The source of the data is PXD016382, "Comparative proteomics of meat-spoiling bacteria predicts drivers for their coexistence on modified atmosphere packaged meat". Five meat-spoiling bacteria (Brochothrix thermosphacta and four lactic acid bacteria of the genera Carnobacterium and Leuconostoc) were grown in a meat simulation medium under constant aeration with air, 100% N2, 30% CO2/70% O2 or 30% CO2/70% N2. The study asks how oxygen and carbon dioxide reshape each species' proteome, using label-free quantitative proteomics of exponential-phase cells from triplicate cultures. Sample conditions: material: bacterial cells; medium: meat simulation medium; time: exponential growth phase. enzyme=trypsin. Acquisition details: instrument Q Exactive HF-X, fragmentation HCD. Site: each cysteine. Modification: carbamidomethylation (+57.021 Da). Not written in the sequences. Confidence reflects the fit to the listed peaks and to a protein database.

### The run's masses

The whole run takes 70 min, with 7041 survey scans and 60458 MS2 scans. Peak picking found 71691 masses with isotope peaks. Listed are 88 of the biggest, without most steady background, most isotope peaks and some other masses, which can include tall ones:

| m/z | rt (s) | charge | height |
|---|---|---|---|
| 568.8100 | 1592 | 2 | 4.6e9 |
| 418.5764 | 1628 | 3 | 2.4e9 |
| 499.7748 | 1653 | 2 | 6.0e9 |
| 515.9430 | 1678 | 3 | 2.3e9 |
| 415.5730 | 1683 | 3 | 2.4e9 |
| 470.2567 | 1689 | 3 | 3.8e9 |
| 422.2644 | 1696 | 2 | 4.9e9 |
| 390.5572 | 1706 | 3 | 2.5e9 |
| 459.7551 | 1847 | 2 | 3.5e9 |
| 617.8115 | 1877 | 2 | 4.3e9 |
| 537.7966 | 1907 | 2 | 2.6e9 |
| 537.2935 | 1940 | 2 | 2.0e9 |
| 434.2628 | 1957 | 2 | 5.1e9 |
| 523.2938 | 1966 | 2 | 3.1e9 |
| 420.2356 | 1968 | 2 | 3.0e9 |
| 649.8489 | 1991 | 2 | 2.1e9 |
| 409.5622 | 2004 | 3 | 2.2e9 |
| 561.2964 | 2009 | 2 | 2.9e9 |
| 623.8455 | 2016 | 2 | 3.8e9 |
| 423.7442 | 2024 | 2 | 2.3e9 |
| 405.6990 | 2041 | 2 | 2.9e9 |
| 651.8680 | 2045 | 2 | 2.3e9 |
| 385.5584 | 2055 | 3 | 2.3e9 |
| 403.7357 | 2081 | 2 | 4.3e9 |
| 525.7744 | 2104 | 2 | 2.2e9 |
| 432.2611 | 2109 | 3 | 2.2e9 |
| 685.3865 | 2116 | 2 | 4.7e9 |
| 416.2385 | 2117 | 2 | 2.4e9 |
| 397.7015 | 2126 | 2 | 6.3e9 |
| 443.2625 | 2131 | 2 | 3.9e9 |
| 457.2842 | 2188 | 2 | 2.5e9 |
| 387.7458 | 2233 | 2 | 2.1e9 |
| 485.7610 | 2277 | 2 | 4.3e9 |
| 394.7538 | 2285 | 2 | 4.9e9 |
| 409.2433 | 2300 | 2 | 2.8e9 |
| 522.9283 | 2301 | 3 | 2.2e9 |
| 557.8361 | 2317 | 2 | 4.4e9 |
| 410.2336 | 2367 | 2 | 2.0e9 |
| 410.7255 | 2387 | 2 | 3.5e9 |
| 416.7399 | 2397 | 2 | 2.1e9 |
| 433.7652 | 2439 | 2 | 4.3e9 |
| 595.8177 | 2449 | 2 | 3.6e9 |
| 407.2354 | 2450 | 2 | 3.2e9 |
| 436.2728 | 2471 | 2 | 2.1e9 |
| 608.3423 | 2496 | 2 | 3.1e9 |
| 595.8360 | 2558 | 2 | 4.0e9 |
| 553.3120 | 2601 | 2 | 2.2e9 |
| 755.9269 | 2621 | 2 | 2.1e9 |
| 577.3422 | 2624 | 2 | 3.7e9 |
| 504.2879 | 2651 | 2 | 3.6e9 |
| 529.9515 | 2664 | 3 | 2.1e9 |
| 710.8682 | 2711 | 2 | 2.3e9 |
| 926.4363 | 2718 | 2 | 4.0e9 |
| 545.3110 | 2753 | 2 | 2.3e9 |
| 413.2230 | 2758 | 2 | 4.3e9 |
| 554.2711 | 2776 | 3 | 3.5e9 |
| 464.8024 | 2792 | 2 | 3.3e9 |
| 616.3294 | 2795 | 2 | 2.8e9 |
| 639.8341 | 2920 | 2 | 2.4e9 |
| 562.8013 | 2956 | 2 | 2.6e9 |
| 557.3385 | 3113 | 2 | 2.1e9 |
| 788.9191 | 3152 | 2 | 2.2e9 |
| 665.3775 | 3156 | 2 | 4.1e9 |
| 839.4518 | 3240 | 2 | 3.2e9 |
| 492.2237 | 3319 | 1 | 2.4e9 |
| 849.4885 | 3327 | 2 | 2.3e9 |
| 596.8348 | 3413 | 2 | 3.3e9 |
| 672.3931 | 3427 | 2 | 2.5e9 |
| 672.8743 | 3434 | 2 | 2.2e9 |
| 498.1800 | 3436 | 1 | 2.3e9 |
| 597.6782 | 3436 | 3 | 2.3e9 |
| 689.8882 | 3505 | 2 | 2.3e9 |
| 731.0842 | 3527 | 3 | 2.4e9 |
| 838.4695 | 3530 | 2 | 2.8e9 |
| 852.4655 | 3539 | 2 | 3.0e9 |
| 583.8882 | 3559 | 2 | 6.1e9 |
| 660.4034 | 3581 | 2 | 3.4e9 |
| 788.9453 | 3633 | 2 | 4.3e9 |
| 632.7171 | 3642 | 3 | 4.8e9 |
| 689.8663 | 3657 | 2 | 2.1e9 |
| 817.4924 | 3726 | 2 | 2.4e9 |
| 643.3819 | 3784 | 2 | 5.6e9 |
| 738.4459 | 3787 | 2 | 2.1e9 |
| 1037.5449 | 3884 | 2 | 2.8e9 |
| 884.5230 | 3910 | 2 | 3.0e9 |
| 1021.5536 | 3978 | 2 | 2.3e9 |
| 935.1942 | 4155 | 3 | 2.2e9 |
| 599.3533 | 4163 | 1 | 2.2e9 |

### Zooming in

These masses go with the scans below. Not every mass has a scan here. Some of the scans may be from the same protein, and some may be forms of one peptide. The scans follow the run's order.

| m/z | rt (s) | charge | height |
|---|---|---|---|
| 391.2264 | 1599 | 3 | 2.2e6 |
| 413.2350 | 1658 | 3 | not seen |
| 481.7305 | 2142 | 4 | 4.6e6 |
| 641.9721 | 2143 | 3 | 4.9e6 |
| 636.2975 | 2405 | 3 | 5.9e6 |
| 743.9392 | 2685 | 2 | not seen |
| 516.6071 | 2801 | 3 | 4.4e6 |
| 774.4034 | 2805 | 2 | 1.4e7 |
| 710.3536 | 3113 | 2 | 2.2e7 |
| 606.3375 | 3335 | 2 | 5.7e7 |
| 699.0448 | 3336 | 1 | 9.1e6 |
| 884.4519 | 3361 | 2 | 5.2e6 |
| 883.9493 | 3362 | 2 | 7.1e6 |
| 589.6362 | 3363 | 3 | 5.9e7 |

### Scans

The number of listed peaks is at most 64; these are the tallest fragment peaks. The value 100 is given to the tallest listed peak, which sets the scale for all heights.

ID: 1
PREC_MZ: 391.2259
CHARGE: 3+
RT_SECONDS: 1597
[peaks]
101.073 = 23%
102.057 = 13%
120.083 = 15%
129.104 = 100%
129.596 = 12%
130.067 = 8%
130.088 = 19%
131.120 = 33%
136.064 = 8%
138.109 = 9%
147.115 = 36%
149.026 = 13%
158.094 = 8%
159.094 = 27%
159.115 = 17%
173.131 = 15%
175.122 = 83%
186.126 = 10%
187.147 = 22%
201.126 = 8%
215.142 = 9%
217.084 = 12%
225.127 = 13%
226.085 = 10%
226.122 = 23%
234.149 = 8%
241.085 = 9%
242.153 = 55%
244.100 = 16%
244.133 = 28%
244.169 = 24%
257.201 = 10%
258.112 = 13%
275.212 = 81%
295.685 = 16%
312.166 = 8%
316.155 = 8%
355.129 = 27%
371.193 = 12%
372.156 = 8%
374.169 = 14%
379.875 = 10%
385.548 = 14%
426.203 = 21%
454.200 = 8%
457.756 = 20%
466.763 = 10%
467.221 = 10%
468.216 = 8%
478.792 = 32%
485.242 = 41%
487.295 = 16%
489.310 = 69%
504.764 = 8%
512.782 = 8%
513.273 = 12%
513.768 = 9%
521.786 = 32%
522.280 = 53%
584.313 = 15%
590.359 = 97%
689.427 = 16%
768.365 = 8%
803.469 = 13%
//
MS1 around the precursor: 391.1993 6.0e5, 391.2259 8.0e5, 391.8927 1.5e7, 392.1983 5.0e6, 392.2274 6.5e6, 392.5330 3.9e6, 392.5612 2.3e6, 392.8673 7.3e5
Matched peaks: 101.073 is Q immonium | 102.057 is E immonium | 129.104 is y1-H2O | 130.088 is y1-NH3 | 147.115 is y1 | 159.094 is W immonium | 244.169 is y2 | 385.548 is precursor-NH3^3 | 487.295 is y4 | 504.764 is b8-NH3^2 | 513.273 is b8^2 | 513.768 is y8-NH3^2 | 522.280 is y8^2
Peptide: KLEQWDKPK
Confidence: 95%

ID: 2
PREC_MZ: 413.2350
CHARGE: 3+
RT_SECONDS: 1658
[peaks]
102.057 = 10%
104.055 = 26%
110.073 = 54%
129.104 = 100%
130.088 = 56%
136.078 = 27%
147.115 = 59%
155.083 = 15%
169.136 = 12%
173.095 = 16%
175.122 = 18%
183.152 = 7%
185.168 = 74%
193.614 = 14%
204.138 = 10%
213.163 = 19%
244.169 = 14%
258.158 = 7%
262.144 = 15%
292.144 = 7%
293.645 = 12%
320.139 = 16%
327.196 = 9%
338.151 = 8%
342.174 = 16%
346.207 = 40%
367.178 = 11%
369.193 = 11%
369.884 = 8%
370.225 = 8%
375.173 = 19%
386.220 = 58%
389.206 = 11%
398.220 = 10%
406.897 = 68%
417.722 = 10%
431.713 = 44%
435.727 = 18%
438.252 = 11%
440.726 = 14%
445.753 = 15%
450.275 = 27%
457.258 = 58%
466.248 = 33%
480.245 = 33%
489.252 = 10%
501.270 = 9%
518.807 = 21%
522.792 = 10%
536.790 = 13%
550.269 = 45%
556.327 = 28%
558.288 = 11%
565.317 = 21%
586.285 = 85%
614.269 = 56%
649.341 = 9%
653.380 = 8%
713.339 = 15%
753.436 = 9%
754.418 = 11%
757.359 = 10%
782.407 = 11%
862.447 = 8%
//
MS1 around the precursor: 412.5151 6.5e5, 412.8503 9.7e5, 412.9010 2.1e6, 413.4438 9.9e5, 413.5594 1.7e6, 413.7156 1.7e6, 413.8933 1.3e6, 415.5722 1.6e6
Matched peaks: 102.057 is a1 | 110.073 is H immonium | 129.104 is y1-H2O | 130.088 is y1-NH3 | 147.115 is y1 | 173.095 is a2 | 320.139 is b3-H2O | 338.151 is b3 | 346.207 is y9^3 | 369.884 is y10^3 | 375.173 is b7-H2O^2 | 406.897 is precursor-H2O^3 | 440.726 is b8^2 | 450.275 is y8^2 | 480.245 is b9-H2O^2 | 489.252 is b9^2 | 518.807 is y9^2 | 536.790 is b10-H2O^2
Peptide: EAHGSERLPIK at M+1
Confidence: 99%

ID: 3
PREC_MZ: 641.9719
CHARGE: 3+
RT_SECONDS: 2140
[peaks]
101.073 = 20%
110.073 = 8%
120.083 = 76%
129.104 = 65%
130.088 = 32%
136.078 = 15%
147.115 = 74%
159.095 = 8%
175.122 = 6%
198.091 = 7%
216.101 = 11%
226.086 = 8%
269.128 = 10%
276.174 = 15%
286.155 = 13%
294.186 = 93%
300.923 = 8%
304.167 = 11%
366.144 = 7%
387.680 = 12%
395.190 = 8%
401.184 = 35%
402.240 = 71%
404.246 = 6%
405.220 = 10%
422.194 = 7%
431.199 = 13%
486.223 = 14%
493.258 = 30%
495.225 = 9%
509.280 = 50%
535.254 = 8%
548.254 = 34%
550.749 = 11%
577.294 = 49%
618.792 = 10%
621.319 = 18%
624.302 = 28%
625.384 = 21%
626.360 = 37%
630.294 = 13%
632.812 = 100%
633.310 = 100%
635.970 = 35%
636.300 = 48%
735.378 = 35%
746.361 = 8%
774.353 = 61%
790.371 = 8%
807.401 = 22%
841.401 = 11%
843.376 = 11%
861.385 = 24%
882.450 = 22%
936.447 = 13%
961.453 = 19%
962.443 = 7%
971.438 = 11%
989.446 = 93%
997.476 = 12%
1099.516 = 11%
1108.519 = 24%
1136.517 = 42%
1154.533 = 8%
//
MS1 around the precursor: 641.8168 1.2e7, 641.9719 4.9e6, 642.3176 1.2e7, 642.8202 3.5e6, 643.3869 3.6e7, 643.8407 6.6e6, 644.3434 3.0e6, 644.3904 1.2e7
Matched peaks: 101.073 is a1 | 110.073 is H immonium | 120.083 is F immonium | 136.078 is Y immonium | 159.095 is W immonium | 175.122 is y1 | 226.086 is b2-NH3 | 431.199 is b4 | 486.223 is b8-NH3^2 | 493.258 is y4 | 550.749 is b9-NH3^2 | 618.792 is y9^2 | 621.319 is y5 | 635.970 is precursor-H2O^3 | 636.300 is precursor-NH3^3 | 790.371 is y6-NH3 | 807.401 is y6 | 841.401 is y13^2 | 936.447 is y7 | 971.438 is b8-NH3 | 1099.516 is y8
Peptide: QNSTEKHYEWQGFNR
Confidence: 99%
Another precursor seems to contribute: ERDFPESQFK, 2+, precursor 641.82. Ions: 147.115 is y1 | 286.155 is b2 | 294.186 is y2 | 401.184 is b3 | 509.280 is y4 | 548.254 is b4 | 735.378 is y6 | 774.353 is b6 | 861.385 is b7 | 882.450 is y7 | 989.446 is b8 | 997.476 is y8 | 1136.517 is b9

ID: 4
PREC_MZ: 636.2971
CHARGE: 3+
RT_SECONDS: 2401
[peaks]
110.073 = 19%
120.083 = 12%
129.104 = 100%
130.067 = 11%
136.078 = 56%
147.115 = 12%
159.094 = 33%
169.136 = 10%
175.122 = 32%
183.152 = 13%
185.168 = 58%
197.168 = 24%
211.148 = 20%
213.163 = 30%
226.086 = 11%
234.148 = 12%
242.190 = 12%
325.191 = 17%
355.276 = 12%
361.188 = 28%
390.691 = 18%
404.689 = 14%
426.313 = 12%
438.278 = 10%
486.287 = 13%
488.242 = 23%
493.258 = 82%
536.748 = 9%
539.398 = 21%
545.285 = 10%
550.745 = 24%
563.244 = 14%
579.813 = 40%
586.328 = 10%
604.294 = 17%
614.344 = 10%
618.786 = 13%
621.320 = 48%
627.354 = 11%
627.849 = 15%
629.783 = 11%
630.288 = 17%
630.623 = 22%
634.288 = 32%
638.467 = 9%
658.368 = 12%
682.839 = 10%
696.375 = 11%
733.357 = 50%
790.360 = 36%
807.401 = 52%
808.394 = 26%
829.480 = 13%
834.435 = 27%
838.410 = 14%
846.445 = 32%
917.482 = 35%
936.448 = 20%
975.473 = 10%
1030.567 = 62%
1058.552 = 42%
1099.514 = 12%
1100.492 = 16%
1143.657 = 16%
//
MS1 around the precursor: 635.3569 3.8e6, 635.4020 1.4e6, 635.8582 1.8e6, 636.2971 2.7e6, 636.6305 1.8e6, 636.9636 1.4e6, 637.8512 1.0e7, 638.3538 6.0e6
Relative to scan 3, this peptide measures about 17.02 Da lighter. Recurring here: scan 3's y1, y4, y5, y6, y7, y8 and y9^2.
Matched peaks: 110.073 is H immonium | 120.083 is F immonium | 136.078 is Y immonium | 159.094 is W immonium | 175.122 is y1 | 226.086 is b2 | 404.689 is b7^2 | 493.258 is y4 | 550.745 is b9^2 | 604.294 is y5-NH3 | 618.786 is y9^2 | 621.320 is y5 | 630.288 is precursor-H2O^3 | 630.623 is precursor-NH3^3 | 682.839 is y10^2 | 790.360 is b7-H2O | 807.401 is y6 | 936.448 is y7 | 1099.514 is y8 | 1100.492 is b9
Peptide: [Gln->pyro-Glu]-QNSTEKHYEWQGFNR
Confidence: 99%

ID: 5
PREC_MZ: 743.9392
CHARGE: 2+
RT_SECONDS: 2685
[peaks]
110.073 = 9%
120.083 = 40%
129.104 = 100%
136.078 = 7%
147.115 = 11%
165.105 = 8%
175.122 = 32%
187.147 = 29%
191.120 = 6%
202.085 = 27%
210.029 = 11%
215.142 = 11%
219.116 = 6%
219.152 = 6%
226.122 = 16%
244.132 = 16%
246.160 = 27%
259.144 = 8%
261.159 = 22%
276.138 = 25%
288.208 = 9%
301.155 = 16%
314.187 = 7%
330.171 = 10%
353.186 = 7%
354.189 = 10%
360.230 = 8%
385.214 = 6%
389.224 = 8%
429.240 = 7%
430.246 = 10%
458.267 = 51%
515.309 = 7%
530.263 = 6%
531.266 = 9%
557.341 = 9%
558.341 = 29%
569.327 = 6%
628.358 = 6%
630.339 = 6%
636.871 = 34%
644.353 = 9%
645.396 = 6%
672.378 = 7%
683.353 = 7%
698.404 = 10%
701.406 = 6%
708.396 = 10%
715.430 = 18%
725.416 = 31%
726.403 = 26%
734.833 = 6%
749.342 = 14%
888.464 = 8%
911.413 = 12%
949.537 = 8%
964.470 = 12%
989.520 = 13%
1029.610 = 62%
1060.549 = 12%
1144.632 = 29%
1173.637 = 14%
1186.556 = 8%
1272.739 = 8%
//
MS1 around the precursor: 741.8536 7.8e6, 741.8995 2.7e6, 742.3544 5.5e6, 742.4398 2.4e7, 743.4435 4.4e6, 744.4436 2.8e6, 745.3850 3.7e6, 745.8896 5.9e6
Matched peaks: 129.104 is y1-H2O | 147.115 is y1 | 187.147 is a2 | 215.142 is b2 | 244.132 is y2-NH3 | 261.159 is y2 | 360.230 is y3 | 385.214 is int. PSSI | 458.267 is b4 | 515.309 is y10^2 | 628.358 is y12-NH3^2 | 636.871 is y12^2 | 645.396 is y6 | 1029.610 is y10 | 1144.632 is y11 | 1272.739 is y12
Peptide: TLKDPSSITALVNK
Confidence: 99%

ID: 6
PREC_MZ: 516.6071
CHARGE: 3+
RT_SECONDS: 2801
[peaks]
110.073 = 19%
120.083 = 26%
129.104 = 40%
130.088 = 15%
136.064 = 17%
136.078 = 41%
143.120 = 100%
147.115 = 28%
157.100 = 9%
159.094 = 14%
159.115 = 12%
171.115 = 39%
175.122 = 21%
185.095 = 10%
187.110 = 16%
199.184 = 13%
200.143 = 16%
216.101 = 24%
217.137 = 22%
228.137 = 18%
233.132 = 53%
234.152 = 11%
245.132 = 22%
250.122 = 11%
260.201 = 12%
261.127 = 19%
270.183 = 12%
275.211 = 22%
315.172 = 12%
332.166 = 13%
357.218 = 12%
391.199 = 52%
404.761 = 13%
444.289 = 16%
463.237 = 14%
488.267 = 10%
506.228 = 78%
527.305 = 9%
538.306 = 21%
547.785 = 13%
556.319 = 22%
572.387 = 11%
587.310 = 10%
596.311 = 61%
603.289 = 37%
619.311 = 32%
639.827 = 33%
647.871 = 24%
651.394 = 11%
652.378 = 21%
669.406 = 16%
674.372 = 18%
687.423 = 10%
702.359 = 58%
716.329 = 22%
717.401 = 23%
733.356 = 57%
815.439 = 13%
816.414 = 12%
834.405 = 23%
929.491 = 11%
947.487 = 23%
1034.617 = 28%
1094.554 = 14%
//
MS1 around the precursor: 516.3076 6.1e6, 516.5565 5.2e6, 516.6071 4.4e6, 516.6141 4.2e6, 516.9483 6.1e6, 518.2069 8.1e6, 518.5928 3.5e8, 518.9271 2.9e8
Matched peaks: 175.122 is y1 | 357.218 is b3 | 391.199 is y3 | 506.228 is y4 | 603.289 is b5 | 619.311 is y5 | 702.359 is b6 | 716.329 is y6-NH3 | 733.356 is y6 | 815.439 is b7 | 929.491 is b8
Peptide: KEVMDVLNIDSER
Confidence: 90%
Another precursor seems to contribute: GLVSPFICFHDKK, 3+, precursor 516.61. Ions: 147.115 is y1 | 171.115 is b2 | 270.183 is b3 | 275.211 is y2 | 527.305 is y4 | 674.372 is y5 | 834.405 is y6 | 947.487 is y7 | 1094.554 is y8

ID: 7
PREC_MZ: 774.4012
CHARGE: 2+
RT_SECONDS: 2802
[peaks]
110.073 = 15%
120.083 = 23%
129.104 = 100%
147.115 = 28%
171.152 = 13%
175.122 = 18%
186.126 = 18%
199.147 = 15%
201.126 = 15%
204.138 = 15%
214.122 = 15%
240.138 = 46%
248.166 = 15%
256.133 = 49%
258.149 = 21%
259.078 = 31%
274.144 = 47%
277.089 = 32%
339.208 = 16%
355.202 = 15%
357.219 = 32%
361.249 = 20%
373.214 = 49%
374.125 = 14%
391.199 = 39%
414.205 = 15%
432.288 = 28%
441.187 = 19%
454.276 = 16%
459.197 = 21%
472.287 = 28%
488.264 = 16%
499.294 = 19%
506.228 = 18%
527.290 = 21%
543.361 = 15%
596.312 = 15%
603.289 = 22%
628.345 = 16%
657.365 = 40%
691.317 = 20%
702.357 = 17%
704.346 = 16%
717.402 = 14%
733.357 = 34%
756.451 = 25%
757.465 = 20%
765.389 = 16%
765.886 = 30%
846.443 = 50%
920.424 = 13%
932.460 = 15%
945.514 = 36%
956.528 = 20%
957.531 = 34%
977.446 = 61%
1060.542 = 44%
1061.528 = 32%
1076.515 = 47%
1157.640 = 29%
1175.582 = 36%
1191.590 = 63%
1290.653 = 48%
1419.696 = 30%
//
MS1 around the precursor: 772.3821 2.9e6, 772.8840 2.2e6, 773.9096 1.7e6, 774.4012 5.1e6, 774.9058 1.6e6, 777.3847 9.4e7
Same neutral mass as scan 6, at another charge and at about the same time. Recurring here: scan 6's b3, b5, b6, y1, y3, y4 and y6.
Matched peaks: 175.122 is y1 | 240.138 is b2-H2O | 258.149 is b2 | 339.208 is b3-H2O | 357.219 is b3 | 391.199 is y3 | 488.264 is b4 | 506.228 is y4 | 603.289 is b5 | 702.357 is b6 | 733.357 is y6 | 765.389 is precursor-H2O^2 | 765.886 is precursor-NH3^2 | 846.443 is y7 | 945.514 is y8 | 1060.542 is y9 | 1191.590 is y10 | 1290.653 is y11 | 1419.696 is y12
Peptide: KEVMDVLNIDSER
Confidence: 99%

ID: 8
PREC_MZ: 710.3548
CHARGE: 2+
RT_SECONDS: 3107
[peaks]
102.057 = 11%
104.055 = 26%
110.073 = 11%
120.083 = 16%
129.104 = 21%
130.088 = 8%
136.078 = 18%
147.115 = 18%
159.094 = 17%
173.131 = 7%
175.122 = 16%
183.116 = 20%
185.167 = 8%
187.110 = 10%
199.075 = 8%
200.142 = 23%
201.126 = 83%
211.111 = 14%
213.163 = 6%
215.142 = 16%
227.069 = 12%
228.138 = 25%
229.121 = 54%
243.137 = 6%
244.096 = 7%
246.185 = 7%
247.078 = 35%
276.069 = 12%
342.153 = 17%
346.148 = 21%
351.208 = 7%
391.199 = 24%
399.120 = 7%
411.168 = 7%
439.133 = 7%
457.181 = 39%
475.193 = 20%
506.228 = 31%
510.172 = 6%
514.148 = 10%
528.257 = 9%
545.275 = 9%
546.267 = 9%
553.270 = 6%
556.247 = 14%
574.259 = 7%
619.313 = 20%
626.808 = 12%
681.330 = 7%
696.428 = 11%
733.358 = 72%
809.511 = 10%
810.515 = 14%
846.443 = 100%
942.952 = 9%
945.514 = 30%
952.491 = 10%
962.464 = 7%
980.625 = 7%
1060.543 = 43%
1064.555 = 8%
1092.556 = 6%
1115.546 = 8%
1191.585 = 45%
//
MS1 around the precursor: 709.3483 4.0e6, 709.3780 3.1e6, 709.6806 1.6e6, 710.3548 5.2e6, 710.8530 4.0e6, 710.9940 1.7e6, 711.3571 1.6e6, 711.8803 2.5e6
Compared with scan 7, this peptide measures about 128.09 Da lighter. Shared peaks include that scan's y1, y3, y4, y6, y7, y8, y9 and y10. Moved by the same mass: that scan's b3 to 229.121 (b2 here), b5 to 475.193 (b4 here), b6 to 574.259 (b5 here).
Matched peaks: 102.057 is a1 | 104.055 is M immonium | 175.122 is y1 | 185.167 is int. VL-CO | 200.142 is int. LN-CO | 201.126 is a2 | 211.111 is b2-H2O | 213.163 is int. VL | 228.138 is int. LN | 229.121 is b2 | 247.078 is int. MD | 342.153 is b3-H2O | 346.148 is int. VMD | 391.199 is y3 | 457.181 is b4-H2O | 475.193 is b4 | 506.228 is y4 | 546.267 is a5 | 556.247 is b5-H2O | 574.259 is b5 | 619.313 is y5 | 733.358 is y6 | 846.443 is y7 | 945.514 is y8 | 1060.543 is y9 | 1191.585 is y10
Peptide: EVMDVLNIDSER
Confidence: 99%

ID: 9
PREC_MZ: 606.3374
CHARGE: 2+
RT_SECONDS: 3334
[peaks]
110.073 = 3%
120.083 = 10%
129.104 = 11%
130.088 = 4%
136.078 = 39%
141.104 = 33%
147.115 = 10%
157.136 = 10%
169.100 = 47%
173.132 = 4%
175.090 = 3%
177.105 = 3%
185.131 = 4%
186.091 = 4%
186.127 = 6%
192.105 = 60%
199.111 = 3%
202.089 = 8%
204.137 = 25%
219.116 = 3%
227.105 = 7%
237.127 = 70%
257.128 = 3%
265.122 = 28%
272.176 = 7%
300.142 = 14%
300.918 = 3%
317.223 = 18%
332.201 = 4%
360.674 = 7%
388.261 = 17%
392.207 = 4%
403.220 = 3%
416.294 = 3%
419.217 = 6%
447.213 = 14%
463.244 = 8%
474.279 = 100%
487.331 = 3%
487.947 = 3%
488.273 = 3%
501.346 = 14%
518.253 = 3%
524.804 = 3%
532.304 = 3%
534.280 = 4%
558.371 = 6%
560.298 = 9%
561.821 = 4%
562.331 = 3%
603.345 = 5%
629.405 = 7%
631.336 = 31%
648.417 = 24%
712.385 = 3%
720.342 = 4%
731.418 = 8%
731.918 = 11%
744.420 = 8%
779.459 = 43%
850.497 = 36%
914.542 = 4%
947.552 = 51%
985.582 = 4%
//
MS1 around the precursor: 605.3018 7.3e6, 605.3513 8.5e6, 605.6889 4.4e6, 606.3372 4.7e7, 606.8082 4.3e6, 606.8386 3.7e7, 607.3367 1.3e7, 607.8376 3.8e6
Matched peaks: 120.083 is F immonium | 129.104 is y1-H2O | 130.088 is y1-NH3 | 136.078 is Y immonium | 141.104 is int. PA-CO | 147.115 is y1 | 157.136 is int. IA-CO | 169.100 is int. PA | 185.131 is int. IA | 186.127 is y2-H2O | 199.111 is int. TP | 204.137 is y2 | 237.127 is a2 | 265.122 is b2 | 300.142 is int. PAM | 317.223 is y3 | 332.201 is int. FIA | 388.261 is y4 | 392.207 is int. MFI | 447.213 is int. PAMF | 463.244 is int. AMFI | 474.279 is y9^2 | 501.346 is y5 | 524.804 is y10^2 | 560.298 is int. PAMFI | 631.336 is int. PAMFIA | 648.417 is y6 | 779.459 is y7 | 850.497 is y8 | 947.552 is y9
Peptide: YTPAMFIAIGK
Confidence: 99%

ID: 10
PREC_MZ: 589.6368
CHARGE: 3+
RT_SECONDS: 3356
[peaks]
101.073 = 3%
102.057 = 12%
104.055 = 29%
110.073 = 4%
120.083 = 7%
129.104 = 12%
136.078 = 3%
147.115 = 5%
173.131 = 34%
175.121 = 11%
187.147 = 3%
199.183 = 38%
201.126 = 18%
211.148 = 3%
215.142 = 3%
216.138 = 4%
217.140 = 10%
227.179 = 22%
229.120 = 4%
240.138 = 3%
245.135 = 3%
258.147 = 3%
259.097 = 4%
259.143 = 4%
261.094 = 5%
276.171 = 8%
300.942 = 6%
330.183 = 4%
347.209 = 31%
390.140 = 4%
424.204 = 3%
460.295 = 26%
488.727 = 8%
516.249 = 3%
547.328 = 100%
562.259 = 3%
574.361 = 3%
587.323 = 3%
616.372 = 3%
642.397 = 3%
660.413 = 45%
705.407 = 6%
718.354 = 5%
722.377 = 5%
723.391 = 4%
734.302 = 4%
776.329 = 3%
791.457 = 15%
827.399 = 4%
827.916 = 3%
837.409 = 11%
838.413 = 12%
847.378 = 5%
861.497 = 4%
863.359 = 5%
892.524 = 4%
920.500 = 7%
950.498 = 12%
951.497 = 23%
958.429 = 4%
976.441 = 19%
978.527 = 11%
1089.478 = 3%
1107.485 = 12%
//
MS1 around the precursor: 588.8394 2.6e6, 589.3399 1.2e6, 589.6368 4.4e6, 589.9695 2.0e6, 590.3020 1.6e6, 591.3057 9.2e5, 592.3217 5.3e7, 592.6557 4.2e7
Matched peaks: 102.057 is E immonium | 104.055 is M immonium | 173.131 is a2 | 175.121 is y1 | 201.126 is b2 | 216.138 is int. SK | 217.140 is int. ML-CO | 240.138 is int. KE-H2O | 245.135 is int. ML | 258.147 is int. KE | 259.097 is int. EE | 259.143 is y2-NH3 | 261.094 is int. EM | 276.171 is y2 | 330.183 is y3-NH3 | 347.209 is y3 | 390.140 is int. EEM | 424.204 is b7^2 | 460.295 is y4 | 488.727 is b8^2 | 547.328 is y5 | 642.397 is y6-H2O | 660.413 is y6 | 718.354 is b6 | 791.457 is y7 | 827.399 is y14^2 | 920.500 is y8 | 958.429 is b8-H2O | 976.441 is b8 | 1089.478 is b9-H2O | 1107.485 is b9
Peptide: ISKEEMEEMLSLATR
Confidence: 99%

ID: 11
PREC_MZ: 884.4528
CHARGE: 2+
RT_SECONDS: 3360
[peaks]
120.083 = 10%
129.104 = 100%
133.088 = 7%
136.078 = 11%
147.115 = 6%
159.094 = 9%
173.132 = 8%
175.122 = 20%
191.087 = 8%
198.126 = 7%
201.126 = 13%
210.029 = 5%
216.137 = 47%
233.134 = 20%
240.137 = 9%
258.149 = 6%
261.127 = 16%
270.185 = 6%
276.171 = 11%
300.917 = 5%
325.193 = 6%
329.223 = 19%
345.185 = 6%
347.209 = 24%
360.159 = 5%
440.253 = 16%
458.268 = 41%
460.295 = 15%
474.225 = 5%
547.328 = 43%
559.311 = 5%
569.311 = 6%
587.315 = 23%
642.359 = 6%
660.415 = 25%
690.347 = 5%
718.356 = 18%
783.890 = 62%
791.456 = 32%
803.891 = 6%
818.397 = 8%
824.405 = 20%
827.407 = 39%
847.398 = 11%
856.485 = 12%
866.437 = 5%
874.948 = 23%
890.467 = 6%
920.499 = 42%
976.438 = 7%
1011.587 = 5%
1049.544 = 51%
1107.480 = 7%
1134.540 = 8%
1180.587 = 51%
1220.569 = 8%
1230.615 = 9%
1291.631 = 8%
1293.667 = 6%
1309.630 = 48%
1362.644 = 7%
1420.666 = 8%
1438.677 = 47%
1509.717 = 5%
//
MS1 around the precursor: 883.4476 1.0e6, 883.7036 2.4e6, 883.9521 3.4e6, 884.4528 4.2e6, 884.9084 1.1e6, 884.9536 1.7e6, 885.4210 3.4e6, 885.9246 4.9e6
Matched peaks: 173.132 is a2 | 175.122 is y1 | 198.126 is int. SK-H2O | 201.126 is b2 | 216.137 is int. SK | 240.137 is int. KE-H2O | 258.149 is int. KE | 276.171 is y2 | 329.223 is b3 | 347.209 is y3 | 440.253 is b4-H2O | 458.268 is b4 | 460.295 is y4 | 474.225 is int. SKEE | 547.328 is y5 | 587.315 is b5 | 660.415 is y6 | 718.356 is b6 | 783.890 is y13^2 | 791.456 is y7 | 818.397 is y14-H2O^2 | 827.407 is y14^2 | 847.398 is b7 | 874.948 is precursor-H2O^2 | 920.499 is y8 | 976.438 is b8 | 1049.544 is y9 | 1107.480 is b9 | 1180.587 is y10 | 1220.569 is b10 | 1291.631 is y11-H2O | 1309.630 is y11 | 1438.677 is y12
Peptide: ISKEEMEEMLSLATR at M+1
Confidence: 99%

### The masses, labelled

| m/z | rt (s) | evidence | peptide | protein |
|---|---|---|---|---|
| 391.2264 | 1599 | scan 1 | KLEQWDKPK | Aldehyde dehydrogenase (A0A2X0QFS3) |
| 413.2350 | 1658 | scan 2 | EAHGSERLPIK at M+1 | ydgI |
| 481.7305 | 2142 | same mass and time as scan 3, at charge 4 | QNSTEKHYEWQGFNR | Formate acetyltransferase (A0A291KJ35) |
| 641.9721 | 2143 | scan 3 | QNSTEKHYEWQGFNR | Formate acetyltransferase (A0A291KJ35) |
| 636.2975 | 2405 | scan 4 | [Gln->pyro-Glu]-QNSTEKHYEWQGFNR | Formate acetyltransferase (A0A291KJ35) |
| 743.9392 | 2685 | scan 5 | TLKDPSSITALVNK | ldcB |
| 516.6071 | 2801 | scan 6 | KEVMDVLNIDSER | ydgI |
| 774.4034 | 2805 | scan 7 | KEVMDVLNIDSER | ydgI |
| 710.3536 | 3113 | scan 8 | EVMDVLNIDSER | ydgI |
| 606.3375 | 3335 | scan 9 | YTPAMFIAIGK | ydgI |
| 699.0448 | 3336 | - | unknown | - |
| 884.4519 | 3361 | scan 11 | ISKEEMEEMLSLATR at M+1 | ydgI |
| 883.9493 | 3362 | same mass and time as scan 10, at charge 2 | ISKEEMEEMLSLATR | ydgI |
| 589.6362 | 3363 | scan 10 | ISKEEMEEMLSLATR | ydgI |

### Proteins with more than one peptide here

- Scans 2, 6, 7, 8, 9, 10 and 11: 5 peptides of Nitroreductase family protein (ydgI, A0A1D2KAH3). These scans cover residues 26-40, 166-189 and 193-203 of its 218 residues.